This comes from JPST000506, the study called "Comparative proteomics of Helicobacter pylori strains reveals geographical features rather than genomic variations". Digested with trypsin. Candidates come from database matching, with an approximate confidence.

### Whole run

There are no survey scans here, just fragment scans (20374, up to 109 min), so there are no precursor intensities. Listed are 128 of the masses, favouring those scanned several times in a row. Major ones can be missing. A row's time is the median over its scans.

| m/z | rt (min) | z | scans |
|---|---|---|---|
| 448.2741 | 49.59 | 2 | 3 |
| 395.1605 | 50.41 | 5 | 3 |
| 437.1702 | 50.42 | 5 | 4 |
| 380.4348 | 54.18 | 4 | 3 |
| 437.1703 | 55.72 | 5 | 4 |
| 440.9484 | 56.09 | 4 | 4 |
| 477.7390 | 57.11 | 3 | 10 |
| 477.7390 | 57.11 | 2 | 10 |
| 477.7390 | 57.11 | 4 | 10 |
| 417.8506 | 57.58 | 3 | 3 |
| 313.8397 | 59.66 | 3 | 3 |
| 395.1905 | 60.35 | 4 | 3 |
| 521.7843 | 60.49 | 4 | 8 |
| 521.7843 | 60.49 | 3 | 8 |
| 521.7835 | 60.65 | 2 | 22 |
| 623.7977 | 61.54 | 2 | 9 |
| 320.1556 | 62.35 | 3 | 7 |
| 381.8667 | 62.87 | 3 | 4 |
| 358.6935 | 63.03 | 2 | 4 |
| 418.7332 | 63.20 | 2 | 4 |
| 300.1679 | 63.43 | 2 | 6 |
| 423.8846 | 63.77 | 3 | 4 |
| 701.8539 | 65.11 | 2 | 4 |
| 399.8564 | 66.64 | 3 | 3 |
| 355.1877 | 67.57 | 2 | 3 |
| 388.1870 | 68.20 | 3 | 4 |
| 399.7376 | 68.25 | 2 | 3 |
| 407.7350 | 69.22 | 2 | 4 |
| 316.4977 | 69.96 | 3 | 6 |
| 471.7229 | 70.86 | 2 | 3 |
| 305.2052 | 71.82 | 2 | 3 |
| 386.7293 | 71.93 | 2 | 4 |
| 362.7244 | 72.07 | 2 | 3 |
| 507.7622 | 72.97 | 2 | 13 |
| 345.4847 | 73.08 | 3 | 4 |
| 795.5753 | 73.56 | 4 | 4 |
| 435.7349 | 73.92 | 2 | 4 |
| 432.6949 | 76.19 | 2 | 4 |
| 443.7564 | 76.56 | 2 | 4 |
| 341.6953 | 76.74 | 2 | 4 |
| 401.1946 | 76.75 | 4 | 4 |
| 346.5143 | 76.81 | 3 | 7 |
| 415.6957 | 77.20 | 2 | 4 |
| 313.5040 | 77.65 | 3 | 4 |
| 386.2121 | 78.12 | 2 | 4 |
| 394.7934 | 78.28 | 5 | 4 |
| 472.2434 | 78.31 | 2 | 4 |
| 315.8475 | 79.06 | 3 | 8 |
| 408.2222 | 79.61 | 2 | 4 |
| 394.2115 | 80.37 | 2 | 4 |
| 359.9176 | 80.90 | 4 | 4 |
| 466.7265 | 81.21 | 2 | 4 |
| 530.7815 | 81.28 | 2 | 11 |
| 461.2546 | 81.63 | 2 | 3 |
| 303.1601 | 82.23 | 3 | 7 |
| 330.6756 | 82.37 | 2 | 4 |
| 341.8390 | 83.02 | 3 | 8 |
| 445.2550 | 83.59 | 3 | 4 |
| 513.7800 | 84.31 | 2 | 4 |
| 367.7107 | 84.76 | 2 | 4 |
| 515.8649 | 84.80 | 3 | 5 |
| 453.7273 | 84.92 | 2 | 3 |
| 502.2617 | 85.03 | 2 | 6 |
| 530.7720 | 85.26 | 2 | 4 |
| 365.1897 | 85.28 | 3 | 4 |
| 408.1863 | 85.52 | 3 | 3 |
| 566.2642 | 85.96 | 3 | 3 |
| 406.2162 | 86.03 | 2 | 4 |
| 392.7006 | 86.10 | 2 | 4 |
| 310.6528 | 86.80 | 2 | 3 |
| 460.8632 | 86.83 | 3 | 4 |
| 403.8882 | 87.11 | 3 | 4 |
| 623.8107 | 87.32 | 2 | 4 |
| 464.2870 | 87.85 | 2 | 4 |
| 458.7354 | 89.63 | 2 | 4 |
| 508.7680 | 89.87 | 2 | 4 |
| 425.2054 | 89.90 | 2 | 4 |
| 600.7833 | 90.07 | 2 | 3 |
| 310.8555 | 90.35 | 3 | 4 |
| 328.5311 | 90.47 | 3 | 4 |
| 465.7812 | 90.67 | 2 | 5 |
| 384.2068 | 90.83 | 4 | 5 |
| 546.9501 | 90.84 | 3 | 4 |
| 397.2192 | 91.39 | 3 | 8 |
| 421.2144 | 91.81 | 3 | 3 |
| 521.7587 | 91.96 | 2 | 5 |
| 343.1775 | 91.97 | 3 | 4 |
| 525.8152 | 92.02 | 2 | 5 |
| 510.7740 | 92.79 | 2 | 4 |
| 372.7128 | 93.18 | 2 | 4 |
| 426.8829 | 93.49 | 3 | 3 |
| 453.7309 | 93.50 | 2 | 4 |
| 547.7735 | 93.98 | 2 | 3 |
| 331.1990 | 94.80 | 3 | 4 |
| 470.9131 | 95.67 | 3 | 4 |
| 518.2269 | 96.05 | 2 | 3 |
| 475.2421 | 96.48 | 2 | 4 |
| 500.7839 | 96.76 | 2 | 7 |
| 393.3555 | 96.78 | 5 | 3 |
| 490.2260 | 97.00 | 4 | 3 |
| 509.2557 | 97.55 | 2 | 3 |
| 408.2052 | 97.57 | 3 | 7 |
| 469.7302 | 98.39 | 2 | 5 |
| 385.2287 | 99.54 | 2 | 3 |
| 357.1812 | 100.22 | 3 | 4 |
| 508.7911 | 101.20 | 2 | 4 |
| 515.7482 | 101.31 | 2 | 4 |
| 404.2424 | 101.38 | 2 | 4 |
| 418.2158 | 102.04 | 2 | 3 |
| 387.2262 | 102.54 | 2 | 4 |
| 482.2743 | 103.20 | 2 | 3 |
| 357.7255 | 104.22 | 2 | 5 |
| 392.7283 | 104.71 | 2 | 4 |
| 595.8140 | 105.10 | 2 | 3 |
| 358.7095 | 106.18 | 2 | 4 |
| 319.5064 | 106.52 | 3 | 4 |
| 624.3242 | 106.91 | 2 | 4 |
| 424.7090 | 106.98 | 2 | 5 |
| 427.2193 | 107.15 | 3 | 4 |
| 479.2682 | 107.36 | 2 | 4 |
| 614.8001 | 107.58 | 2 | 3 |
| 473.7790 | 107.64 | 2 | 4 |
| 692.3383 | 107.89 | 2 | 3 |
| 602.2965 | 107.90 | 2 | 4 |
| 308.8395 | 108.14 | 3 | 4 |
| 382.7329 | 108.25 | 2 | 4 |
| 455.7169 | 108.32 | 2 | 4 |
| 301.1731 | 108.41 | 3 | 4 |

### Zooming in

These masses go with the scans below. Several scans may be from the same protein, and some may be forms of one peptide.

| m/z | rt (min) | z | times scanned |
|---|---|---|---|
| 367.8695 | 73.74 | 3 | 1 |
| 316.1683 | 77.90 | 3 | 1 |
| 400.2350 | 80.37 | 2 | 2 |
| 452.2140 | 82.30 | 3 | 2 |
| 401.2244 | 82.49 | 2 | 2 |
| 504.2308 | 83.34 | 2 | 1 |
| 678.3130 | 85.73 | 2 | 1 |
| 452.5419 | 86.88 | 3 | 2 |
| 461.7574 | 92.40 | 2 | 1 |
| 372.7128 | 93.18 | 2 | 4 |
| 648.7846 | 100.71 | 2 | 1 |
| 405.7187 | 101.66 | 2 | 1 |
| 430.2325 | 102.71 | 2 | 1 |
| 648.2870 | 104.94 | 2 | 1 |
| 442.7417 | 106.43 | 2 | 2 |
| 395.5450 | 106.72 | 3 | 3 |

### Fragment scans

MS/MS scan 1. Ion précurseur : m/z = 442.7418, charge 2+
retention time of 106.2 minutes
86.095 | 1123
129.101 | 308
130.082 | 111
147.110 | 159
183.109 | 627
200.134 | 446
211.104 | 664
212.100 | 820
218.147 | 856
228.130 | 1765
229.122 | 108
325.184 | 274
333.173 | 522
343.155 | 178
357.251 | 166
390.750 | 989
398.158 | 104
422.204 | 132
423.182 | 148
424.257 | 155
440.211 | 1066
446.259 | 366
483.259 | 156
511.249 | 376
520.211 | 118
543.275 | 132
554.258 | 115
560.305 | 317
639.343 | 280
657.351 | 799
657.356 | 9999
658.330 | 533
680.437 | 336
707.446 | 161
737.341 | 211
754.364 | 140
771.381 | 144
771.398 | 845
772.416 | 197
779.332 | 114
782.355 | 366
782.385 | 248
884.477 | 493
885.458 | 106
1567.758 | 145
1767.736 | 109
Interpreted peaks: y1 +K (147.110); y2 +A (218.147); y3 +D (333.173); y4 +I (446.259); y5 +N (560.305); y6 +P (657.356); y7 +N (771.398); b2 +IN (228.130); b3 +P (325.184); y1-H2O (129.101); y5-NH3 (543.275); y6-H2O (639.343); y7-NH3 (754.364); b2-NH3 (211.104); b4-NH3 (422.204); a2 (200.134); precursor (884.477); int. NP (212.100); int. NID (343.155); int. PNID (440.211); int. PNIDA (511.249); imm L/I (86.095)
Best match: INPNIDAK (almost certain, 99%)
Protein: Diaminopimelate decarboxylase (lysA, B4XMC6)

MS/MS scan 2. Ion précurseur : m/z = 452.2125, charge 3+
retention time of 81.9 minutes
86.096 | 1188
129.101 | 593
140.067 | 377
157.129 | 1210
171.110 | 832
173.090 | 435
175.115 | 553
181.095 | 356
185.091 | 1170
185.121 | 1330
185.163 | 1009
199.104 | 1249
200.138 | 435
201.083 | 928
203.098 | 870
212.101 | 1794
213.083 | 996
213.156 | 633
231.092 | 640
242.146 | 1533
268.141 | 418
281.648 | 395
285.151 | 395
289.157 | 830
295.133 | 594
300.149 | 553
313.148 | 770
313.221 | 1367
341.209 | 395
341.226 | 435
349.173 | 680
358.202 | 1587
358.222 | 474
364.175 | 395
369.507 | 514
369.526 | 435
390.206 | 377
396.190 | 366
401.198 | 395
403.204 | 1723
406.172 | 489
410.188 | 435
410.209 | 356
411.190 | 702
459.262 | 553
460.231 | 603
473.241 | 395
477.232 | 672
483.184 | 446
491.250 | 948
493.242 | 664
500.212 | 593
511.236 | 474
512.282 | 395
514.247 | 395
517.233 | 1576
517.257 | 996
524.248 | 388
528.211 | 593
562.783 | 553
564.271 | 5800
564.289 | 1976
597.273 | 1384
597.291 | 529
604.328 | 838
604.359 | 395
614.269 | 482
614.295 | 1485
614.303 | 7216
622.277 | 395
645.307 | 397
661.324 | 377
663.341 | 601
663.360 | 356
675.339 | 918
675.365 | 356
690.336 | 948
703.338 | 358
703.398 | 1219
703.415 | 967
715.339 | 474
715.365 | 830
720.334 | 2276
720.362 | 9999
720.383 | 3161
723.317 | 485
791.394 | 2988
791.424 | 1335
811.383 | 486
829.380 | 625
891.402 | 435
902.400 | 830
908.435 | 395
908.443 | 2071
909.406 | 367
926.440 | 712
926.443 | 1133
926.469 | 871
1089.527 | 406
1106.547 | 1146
Interpreted peaks: y3 +GGR (289.157); y4 +N (403.204); y5 +N (517.257); y6 +P (614.303); y7 +T (715.339); y8 +N (829.380); y9 +P (926.443); y10 2+ +T (514.247); y11 2+ +P (562.783); y5-NH3 (500.212); y6-NH3 (597.273); y7-H2O 2+ (349.173); y8-H2O (811.383); y9-H2O (908.435); y9-NH3 (909.406); y11-H2O (1106.547); b2-H2O (213.083); b4-H2O (411.190); b6-H2O (622.277); b7-H2O (723.317); int. TPN (313.148); int. PNTPN (524.248)
Best match: ETPTPNTPNNGGR (almost certain, 99%)
Protein: Band 7 domain-containing protein (BIZ48_00650, A0A024C3S1)
Probably mixed in: LAGVSSSQR, 2+, precursor 452.74. Ions: y3 (390.206); y5 (564.271); y6 (663.341); y7 (720.362); y8 (791.394)

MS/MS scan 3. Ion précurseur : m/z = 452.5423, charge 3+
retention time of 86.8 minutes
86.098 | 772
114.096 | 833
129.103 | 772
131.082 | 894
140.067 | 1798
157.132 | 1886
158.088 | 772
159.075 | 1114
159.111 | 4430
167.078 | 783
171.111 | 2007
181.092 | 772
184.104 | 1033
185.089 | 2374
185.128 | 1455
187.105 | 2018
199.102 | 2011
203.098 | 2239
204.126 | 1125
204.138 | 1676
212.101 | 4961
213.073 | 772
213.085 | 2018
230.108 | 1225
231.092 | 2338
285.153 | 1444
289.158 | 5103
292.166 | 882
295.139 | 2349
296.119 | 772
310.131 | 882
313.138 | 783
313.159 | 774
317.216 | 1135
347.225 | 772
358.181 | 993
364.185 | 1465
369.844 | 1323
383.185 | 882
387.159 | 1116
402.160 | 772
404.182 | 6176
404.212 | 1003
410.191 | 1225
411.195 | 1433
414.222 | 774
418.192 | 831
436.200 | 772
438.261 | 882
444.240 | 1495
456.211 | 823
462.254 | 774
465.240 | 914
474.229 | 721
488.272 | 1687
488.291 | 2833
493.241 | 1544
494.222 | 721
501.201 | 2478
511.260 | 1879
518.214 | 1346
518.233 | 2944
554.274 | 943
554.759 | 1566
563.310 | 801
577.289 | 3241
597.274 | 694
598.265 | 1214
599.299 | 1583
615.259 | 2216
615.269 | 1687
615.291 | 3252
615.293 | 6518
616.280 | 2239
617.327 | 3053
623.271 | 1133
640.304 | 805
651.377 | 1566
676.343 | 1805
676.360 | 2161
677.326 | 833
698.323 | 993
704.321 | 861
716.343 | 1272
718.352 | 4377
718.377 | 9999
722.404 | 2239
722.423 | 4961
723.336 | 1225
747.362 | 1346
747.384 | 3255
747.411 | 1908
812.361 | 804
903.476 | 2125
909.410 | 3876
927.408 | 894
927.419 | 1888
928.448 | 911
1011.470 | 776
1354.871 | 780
Interpreted peaks: y3 +GGR (289.158); y4 +D (404.182); y5 +N (518.233); y6 +P (615.291); y7 +T (716.343); y9 +PN (927.419); b6 (640.304); y4-NH3 (387.159); y5-NH3 (501.201); y6-H2O (597.274); y6-NH3 (598.265); y7-H2O (698.323); y8-H2O (812.361); y9-H2O (909.410); y11-NH3 2+ (554.759); b2-H2O (213.085); b4-H2O (411.195); b6-NH3 (623.271); b7-H2O (723.336)
Best match: ETPTPNTPNDGGR (almost certain, 99%)
Protein: Band 7 domain-containing protein (BIZ48_00650, A0A024C3S1) (or a close relative)

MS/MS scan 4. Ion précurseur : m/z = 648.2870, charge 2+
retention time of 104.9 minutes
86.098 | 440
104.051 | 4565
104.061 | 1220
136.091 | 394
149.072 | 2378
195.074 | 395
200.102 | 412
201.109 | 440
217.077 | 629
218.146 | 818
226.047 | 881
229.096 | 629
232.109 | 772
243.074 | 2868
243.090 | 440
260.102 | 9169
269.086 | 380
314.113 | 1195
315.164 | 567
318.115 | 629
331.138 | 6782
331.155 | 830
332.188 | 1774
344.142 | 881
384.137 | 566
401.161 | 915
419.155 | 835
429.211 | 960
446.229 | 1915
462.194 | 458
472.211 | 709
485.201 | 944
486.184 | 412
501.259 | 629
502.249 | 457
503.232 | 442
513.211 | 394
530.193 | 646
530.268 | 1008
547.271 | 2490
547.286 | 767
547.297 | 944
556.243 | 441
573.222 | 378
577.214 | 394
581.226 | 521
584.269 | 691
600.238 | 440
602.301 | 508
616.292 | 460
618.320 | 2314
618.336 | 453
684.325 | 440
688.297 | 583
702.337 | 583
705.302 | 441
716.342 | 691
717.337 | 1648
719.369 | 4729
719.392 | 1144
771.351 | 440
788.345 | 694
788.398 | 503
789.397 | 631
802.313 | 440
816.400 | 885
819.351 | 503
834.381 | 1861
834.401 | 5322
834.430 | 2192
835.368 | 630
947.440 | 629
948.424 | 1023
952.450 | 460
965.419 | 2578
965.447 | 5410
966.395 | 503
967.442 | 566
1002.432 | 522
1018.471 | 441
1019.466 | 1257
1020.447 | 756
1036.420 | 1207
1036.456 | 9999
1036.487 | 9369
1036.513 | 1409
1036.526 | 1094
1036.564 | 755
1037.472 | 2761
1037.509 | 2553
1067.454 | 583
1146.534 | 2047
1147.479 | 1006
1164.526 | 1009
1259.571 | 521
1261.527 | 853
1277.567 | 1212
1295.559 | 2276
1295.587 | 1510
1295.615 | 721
Interpreted peaks: y2 +AK (218.146); y3 +N (332.188); y4 +N (446.229); y5 +T (547.286); y6 +A (618.320); y7 +T (719.369); y8 +D (834.401); y9 +M (965.447); y10 +A (1036.487); y11 +Q (1164.526); b2 +MQ (260.102); b3 +A (331.138); b5 +MD (577.214); y3-NH3 (315.164); y4-NH3 (429.211); y7-NH3 (702.337); y8-H2O (816.400); y9-H2O (947.440); y9-NH3 (948.424); y10-H2O (1018.471); y10-NH3 (1019.466); y11-H2O (1146.534); b3-NH3 (314.113); a2 (232.109); int. QA (200.102); imm M (104.051)
Best match: MQAMDTATNNAK (almost certain, 99%)
Protein: ATP synthase gamma chain (atpG, P56082)

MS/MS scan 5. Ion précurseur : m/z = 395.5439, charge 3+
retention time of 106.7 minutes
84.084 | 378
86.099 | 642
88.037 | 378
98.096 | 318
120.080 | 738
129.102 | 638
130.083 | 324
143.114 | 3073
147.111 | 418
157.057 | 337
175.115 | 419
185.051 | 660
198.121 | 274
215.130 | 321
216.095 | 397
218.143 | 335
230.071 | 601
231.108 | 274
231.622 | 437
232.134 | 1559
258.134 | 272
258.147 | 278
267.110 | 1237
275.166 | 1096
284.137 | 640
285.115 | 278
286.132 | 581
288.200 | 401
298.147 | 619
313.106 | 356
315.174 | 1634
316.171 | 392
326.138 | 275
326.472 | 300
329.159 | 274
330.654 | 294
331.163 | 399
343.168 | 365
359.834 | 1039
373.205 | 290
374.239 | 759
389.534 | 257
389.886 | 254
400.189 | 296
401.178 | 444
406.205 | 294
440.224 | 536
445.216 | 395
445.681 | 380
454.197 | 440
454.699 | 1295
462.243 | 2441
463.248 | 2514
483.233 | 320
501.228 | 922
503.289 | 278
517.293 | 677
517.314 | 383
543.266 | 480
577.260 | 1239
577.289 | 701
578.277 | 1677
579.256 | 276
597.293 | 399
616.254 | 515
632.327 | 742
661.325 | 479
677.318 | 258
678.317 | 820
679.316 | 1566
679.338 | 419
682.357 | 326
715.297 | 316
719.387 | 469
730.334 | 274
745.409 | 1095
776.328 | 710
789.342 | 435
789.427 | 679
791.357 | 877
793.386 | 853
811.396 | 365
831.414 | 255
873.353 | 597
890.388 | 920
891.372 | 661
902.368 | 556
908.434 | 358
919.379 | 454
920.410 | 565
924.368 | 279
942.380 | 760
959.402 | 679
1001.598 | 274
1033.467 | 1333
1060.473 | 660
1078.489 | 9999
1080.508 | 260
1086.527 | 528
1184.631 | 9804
Interpreted peaks: -
Best match: unassigned

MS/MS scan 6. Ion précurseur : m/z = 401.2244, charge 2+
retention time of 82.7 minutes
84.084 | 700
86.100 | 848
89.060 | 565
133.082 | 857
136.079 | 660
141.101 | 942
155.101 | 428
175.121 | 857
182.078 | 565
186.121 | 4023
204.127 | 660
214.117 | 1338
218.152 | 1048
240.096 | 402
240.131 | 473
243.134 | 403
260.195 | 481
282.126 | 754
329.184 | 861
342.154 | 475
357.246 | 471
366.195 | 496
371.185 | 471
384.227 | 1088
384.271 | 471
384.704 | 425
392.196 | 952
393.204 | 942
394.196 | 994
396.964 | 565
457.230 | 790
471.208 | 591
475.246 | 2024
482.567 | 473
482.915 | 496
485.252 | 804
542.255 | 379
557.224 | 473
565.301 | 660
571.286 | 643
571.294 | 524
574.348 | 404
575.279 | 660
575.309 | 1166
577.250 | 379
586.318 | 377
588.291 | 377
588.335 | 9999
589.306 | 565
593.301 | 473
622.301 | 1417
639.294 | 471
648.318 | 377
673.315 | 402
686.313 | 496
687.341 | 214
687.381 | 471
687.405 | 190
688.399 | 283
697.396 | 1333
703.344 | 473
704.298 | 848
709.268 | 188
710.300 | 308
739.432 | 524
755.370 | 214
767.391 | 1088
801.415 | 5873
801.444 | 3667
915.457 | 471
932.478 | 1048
Interpreted peaks: y2 +AK (218.152); y4 +EQ (475.246); y5 +I (588.335); y6 +V (687.405); b2 +NV (214.117); y3-NH3 (329.184); a2 (186.121); precursor (801.444)
Best match: NVIEQAK (less likely, 30%)
Protein: Translation initiation factor IF-2 (infB, P55972), if the peptide is right

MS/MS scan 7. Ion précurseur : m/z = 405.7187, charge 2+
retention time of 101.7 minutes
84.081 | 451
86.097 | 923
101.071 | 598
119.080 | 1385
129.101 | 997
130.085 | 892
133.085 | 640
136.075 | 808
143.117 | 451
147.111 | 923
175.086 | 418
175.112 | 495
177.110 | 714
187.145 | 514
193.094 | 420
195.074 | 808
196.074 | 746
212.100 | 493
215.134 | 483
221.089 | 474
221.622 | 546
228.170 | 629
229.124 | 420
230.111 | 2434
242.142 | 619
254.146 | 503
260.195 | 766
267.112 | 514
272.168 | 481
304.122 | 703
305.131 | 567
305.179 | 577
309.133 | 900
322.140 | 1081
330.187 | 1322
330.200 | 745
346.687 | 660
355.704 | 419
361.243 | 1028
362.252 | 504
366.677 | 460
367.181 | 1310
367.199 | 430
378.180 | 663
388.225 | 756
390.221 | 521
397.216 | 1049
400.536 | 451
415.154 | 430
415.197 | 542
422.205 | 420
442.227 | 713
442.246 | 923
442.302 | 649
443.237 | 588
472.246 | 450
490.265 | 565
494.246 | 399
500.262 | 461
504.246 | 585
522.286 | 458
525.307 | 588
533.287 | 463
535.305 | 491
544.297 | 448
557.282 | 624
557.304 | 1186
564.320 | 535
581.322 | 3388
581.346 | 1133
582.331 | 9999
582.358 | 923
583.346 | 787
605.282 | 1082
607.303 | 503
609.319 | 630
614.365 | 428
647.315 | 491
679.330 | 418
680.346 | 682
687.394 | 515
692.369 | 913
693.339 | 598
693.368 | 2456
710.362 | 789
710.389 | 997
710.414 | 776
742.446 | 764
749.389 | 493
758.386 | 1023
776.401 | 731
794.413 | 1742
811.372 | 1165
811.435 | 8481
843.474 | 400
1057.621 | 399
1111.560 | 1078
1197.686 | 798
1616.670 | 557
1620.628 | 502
Interpreted peaks: y1 +K (147.111); y2 +I (260.195); y3 +T (361.243); y5 +GY (581.322); b2 +TQ (230.111); y1-H2O (129.101); y1-NH3 (130.085); b2-H2O (212.100); imm K-NH3 (84.081); imm L/I (86.097); imm Q (101.071); imm Y (136.075)
Best match: TQGYTIK (highly likely, 85%)
Protein: Penicillin binding protein (pbp1, A9ZLX3)

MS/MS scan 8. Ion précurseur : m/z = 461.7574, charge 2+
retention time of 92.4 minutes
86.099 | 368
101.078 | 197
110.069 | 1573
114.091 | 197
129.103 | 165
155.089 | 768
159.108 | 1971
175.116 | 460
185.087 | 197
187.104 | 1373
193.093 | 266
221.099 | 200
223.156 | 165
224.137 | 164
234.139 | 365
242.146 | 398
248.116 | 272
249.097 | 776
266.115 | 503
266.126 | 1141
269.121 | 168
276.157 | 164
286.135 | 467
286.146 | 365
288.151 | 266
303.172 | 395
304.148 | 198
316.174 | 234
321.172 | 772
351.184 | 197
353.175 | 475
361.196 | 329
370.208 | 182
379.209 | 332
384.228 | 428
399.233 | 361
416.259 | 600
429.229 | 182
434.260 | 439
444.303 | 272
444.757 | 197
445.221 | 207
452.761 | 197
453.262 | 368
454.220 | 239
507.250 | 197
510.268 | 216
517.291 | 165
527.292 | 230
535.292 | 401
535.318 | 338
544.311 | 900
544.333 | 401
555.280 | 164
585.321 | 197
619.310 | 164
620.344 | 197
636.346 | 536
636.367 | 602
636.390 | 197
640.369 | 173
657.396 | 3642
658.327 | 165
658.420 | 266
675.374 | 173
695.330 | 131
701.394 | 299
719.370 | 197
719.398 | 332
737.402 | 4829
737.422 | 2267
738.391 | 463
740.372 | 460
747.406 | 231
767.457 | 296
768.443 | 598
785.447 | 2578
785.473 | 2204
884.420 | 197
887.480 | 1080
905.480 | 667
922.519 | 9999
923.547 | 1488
Interpreted peaks: y1 +R (175.116); y2 +Q (303.172); y3 +L (416.259); y4 +Q (544.311); y5 +L (657.396); y6 +Q (785.473); b2 +HQ (266.126); b3 +L (379.209); b5 +QL (620.344); y2-NH3 (286.146); y3-NH3 (399.233); y4-NH3 (527.292); y5-NH3 (640.369); y6-NH3 (768.443); b2-H2O (248.116); b2-NH3 (249.097); b3-H2O (361.196); precursor-H2O 2+ (452.761); imm L/I (86.099); imm H (110.069)
Best match: HQLQLQR (highly likely, 90%)
Protein: Uncharacterized protein (C2R92_04120, A0A083YG95)

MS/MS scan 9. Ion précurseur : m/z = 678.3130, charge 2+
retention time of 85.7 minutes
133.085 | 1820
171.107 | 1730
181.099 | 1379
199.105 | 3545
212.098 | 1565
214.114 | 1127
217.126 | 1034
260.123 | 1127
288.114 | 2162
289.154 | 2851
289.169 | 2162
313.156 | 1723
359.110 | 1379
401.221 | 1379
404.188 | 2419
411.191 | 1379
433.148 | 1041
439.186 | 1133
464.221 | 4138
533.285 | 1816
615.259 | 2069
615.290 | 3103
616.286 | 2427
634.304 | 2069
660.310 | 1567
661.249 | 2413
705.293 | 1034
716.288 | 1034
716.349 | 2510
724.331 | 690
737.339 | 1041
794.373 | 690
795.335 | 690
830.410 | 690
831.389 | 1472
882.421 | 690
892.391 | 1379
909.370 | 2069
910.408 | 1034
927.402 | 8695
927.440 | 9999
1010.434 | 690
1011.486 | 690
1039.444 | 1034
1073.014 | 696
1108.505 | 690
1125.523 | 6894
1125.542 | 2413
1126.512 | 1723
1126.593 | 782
Same neutral mass as scan 3, in a different charge state. Shared peaks include scan 3's y4, y6, y7 and y9.
Interpreted peaks: y3 +GGR (289.169); y4 +D (404.188); y6 +PN (615.290); y7 +T (716.349); y9 +PN (927.440); y9 2+ (464.221); y11 +PT (1125.523); y9-NH3 (910.408); y11-NH3 (1108.505); b4-H2O (411.191); b7-NH3 (724.331)
Best match: ETPTPNTPNDGGR (more likely than not, 75%)
Protein: Band 7 domain-containing protein (BIZ48_00650, A0A024C3S1) (or a close relative), if the peptide is right

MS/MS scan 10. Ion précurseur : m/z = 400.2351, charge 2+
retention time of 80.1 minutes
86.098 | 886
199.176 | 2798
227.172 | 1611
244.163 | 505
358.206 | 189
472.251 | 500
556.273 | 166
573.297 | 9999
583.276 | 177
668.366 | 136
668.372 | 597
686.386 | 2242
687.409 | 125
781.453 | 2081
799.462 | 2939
Interpreted peaks: y2 +PK (244.163); y3 +N (358.206); y4 +N (472.251); y5 +T (573.297); y6 +L (686.386); b2 +LL (227.172); y5-NH3 (556.273); y6-H2O (668.372); a2 (199.176); precursor (799.462); imm L/I (86.098)
Best match: LLTNNPK (almost certain, 99%)
Protein: GTP cyclohydrolase-2 (ribA, O08315)

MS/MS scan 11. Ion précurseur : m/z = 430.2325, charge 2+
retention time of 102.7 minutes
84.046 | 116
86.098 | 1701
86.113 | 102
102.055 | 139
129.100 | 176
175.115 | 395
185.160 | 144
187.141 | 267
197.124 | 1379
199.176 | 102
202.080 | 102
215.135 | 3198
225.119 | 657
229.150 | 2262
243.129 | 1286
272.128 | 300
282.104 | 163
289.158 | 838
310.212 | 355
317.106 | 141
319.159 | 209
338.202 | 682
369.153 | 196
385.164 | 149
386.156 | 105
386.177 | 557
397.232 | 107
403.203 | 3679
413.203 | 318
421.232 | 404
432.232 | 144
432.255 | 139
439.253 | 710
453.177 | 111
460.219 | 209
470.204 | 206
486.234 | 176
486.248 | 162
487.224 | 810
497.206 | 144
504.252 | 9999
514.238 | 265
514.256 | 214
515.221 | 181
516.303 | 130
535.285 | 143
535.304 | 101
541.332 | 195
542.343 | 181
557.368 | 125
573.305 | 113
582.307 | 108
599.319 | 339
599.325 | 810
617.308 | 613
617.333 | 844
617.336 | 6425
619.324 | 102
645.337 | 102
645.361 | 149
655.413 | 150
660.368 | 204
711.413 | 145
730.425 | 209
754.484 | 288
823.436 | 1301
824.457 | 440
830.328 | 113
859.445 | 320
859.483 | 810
Interpreted peaks: y2 +NR (289.158); y3 +N (403.203); y4 +T (504.252); y5 +L (617.336); y6 +L (730.425); b2 +EL (243.129); y3-NH3 (386.177); y4-H2O (486.248); y4-NH3 (487.224); y5-H2O (599.325); b3-H2O (338.202); b4-H2O (439.253); a1 (102.055); a2 (215.135); precursor-H2O 2+ (421.232); imm L/I (86.098)
Best match: ELLTNNR (almost certain, 98%)
Protein: Nucleoside triphosphate pyrophosphatase (maf, A0AAE7TRA8)

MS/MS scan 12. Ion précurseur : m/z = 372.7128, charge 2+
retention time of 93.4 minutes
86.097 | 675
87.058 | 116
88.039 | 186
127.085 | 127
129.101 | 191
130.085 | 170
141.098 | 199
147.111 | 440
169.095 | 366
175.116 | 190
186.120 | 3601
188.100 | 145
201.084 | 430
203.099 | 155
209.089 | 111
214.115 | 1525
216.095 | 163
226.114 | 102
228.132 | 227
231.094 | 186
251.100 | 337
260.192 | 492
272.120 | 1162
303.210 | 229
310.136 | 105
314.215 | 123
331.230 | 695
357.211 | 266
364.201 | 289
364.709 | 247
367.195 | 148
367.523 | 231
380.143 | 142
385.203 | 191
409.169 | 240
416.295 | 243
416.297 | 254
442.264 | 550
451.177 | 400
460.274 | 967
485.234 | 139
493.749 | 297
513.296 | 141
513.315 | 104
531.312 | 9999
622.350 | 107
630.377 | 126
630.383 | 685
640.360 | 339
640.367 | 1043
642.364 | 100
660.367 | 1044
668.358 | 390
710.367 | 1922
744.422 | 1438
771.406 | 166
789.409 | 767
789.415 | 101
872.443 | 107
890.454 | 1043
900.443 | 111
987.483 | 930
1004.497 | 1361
Interpreted peaks: y1 +K (147.111); y2 +I (260.192); y3 +A (331.230); y4 +E (460.274); y5 +A (531.312); y6 +V (630.383); b2 +NV (214.115); b5 +AEA (485.234); y1-H2O (129.101); y1-NH3 (130.085); y4-H2O (442.264); y5-H2O (513.296); a2 (186.120); precursor-NH3 2+ (364.201); precursor (744.422); int. AE (201.084); int. AEA (272.120); int. AEAI (385.203); imm L/I (86.097)
Best match: NVAEAIK (almost certain, 99%)
Protein: ATP F0F1 synthase subunit delta (B0X56_00680, A0ABD6QZ29)

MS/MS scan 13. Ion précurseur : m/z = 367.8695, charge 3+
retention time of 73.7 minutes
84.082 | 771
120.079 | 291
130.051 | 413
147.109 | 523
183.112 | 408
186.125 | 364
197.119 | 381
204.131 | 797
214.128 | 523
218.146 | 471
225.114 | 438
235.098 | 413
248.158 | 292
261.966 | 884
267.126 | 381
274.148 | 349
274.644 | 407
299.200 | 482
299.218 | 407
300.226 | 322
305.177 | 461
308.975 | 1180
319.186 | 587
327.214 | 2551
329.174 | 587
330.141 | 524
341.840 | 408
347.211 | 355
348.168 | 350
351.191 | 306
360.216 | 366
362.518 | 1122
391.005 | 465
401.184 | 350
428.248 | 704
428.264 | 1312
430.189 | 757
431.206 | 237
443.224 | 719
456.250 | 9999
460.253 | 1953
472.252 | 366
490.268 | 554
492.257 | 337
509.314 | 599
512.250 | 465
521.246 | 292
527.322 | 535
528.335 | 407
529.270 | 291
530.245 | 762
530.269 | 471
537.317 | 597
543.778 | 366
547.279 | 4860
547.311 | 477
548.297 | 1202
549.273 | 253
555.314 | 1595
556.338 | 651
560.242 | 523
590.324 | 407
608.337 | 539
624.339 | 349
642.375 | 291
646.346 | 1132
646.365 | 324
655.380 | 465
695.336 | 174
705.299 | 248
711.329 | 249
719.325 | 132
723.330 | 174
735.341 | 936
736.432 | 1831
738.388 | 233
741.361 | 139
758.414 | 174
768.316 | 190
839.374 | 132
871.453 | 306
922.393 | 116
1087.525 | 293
Interpreted peaks: y1 +K (147.109); y2 +A (218.146); y4 +NQ (460.253); y5 +S (547.279); y5 2+ (274.148); y6 +V (646.346); b1 +[Carbamidomethyl]-R (214.128); b2 +L (327.214); b3 +E (456.250); b4 +V (555.314); y3-NH3 (329.174); y4-NH3 (443.224); y5-H2O (529.270); y5-NH3 (530.245); y8-NH3 (871.453); b4-H2O (537.317); b5-H2O (624.339); b6-H2O (738.388); a2 (299.218); a3 (428.264); a4 (527.322); int. EVSN (430.189)
Best match: [Carbamidomethyl]-RLEVSNQAK (highly likely, 90%)
Protein: GTP cyclohydrolase-2 (ribA, O08315)

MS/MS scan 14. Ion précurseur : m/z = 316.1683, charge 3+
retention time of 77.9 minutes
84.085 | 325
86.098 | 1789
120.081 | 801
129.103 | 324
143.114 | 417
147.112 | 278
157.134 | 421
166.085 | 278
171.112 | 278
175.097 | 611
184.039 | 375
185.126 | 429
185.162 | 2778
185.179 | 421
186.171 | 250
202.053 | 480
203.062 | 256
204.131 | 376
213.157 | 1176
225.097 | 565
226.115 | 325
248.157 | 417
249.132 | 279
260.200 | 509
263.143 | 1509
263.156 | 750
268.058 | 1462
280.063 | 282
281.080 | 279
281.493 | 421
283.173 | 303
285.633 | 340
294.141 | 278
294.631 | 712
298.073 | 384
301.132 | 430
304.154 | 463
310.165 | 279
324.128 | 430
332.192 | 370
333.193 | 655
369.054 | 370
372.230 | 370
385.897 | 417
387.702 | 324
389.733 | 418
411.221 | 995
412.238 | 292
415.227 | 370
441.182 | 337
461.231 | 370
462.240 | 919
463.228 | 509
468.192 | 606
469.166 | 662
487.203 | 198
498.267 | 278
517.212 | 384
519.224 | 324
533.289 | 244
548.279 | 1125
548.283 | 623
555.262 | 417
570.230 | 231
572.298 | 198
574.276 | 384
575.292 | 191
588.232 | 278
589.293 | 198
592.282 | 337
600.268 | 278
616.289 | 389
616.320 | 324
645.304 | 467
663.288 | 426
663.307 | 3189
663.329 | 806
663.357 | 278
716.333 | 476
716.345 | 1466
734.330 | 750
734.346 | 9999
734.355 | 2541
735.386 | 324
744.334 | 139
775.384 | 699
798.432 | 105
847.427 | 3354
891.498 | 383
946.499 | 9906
Interpreted peaks: y1 +K (147.112); y2 +T (248.157); y3 +Y (411.221); y4 +H (548.283); y5 +N[Deamidated] (663.307); y6 +A (734.346); y7 +I (847.427); b2 +VI (213.157); y1-H2O (129.103); y5-H2O (645.304); y6-H2O (716.333); a2 (185.162); precursor-H2O 3+ (310.165); precursor (946.499); int. AN[Deamidated]H (324.128); imm L/I (86.098)
Best match: VIAN[Deamidated]HYTK (almost certain, 99%)
Protein: ATP F0F1 synthase subunit delta (B0X56_00680, A0ABD6QZ29)

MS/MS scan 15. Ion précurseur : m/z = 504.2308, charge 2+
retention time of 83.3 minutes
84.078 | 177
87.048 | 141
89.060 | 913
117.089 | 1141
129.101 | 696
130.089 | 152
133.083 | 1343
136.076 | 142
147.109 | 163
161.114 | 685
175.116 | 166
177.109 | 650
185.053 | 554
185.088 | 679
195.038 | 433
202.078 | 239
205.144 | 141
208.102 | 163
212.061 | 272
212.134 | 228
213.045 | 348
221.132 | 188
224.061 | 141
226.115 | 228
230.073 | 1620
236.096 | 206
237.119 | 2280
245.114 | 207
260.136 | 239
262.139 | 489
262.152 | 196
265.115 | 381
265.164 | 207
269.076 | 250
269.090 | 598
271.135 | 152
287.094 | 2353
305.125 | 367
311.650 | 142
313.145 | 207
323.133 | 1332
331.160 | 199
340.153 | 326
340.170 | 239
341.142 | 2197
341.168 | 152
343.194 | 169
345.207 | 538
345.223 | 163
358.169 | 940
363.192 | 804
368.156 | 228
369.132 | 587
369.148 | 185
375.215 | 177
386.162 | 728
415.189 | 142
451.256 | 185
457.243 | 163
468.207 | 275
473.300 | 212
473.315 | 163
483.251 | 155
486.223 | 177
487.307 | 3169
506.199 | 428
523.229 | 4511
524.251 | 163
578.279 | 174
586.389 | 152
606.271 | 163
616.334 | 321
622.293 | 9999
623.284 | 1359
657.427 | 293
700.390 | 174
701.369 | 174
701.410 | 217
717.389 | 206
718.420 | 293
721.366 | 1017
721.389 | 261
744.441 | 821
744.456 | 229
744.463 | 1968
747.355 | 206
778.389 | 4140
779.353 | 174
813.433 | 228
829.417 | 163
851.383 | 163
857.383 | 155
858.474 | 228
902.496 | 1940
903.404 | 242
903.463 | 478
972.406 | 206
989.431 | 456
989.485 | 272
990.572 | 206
Interpreted peaks: y1 +R (175.116); y2 +S (262.152); y3 +T (363.192); y4 +C[Carbamidomethyl] (523.229); y5 +V (622.293); y5 2+ (311.650); y6 +V (721.366); y7 +G (778.389); b2 +DN (230.073); b3 +G (287.094); b4 +V (386.162); y4-NH3 (506.199); b2-NH3 (213.045); b3-H2O (269.090); b4-H2O (368.156); b4-NH3 (369.132); b5-NH3 (468.207); a2 (202.078); a4 (358.169); int. NGV (271.135)
Best match: DNGVVC[Carbamidomethyl]TSR (almost certain, 99%)
Protein: Quinolinate synthase (B0X41_07435, A0AB36K9U8)

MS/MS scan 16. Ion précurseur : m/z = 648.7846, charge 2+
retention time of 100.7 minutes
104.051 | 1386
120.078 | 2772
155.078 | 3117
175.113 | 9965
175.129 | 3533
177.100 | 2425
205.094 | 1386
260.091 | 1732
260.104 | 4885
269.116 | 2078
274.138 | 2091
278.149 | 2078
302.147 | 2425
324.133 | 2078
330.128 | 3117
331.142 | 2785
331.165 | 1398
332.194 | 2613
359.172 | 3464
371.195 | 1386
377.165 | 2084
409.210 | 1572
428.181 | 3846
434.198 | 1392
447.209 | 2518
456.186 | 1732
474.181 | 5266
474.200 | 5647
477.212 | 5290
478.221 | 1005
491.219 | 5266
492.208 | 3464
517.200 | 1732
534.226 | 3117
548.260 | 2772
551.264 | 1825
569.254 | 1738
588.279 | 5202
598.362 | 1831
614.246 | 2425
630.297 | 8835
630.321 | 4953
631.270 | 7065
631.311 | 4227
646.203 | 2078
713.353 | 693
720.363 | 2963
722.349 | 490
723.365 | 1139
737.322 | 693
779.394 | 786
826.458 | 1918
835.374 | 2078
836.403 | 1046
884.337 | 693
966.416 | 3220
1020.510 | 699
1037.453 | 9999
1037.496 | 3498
Against scan 4, this peptide measures about 1.00 Da heavier. Shared peaks include that scan's b2, b3 and y3. Shifted by that mass: that scan's y7 to 720.363.
Interpreted peaks: y3 +NAK (332.194); y5 +TN[Deamidated] (548.260); y7 +TA (720.363); y8 +D (835.374); y9 +M (966.416); y10 +A (1037.453); b2 +MQ (260.104); b3 +A (331.142); imm M (104.051)
Best match: MQAMDTATN[Deamidated]NAK (highly likely, 85%)
Protein: ATP synthase gamma chain (atpG, P56082)

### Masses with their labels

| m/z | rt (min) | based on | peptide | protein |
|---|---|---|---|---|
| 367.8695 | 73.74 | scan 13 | [Carbamidomethyl]-RLEVSNQAK | ribA |
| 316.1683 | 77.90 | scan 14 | VIAN[Deamidated]HYTK | ATP F0F1 synthase subunit delta (A0ABD6QZ29) |
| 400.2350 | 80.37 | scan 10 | LLTNNPK | ribA |
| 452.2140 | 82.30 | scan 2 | ETPTPNTPNNGGR | Band 7 domain-containing protein (A0A024C3S1) |
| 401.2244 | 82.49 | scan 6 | NVIEQAK (only a guess) | infB, if the peptide is right |
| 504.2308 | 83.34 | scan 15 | DNGVVC[Carbamidomethyl]TSR | Quinolinate synthase (A0AB36K9U8) |
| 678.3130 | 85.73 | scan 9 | ETPTPNTPNDGGR (uncertain) | Band 7 domain-containing protein (A0A024C3S1) (or a close relative), if the peptide is right |
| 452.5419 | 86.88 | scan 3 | ETPTPNTPNDGGR | Band 7 domain-containing protein (A0A024C3S1) (or a close relative) |
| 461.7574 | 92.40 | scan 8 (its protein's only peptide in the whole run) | HQLQLQR | Uncharacterized protein (A0A083YG95) (rests on one peptide) |
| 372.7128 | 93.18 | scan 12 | NVAEAIK | ATP F0F1 synthase subunit delta (A0ABD6QZ29) |
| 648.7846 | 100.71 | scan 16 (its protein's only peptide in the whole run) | MQAMDTATN[Deamidated]NAK | atpG (rests on one peptide) |
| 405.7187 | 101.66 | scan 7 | TQGYTIK | pbp1 |
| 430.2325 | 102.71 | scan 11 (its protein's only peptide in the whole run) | ELLTNNR | maf (rests on one peptide) |
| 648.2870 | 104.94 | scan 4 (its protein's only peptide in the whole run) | MQAMDTATNNAK | atpG (rests on one peptide) |
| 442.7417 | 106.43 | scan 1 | INPNIDAK | lysA |
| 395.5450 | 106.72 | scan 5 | no label | - |

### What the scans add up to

- Scans 2 and 3: 2 peptides of Band 7 domain-containing protein (BIZ48_00650, A0A024C3S1). These scans cover residues 17-29 of its 362 residues. 1 of the peptides could also come from a close relative. Scan 9 may belong here too.
- Scans 10 and 13: 2 peptides of GTP cyclohydrolase-2 (ribA, O08315). These scans cover residues 3-11 and 147-153 of its 192 residues.
- Scans 12 and 14: 2 peptides of ATP F0F1 synthase subunit delta (B0X56_00680, A0ABD6QZ29). These scans cover residues 6-13 and 35-41 of its 180 residues.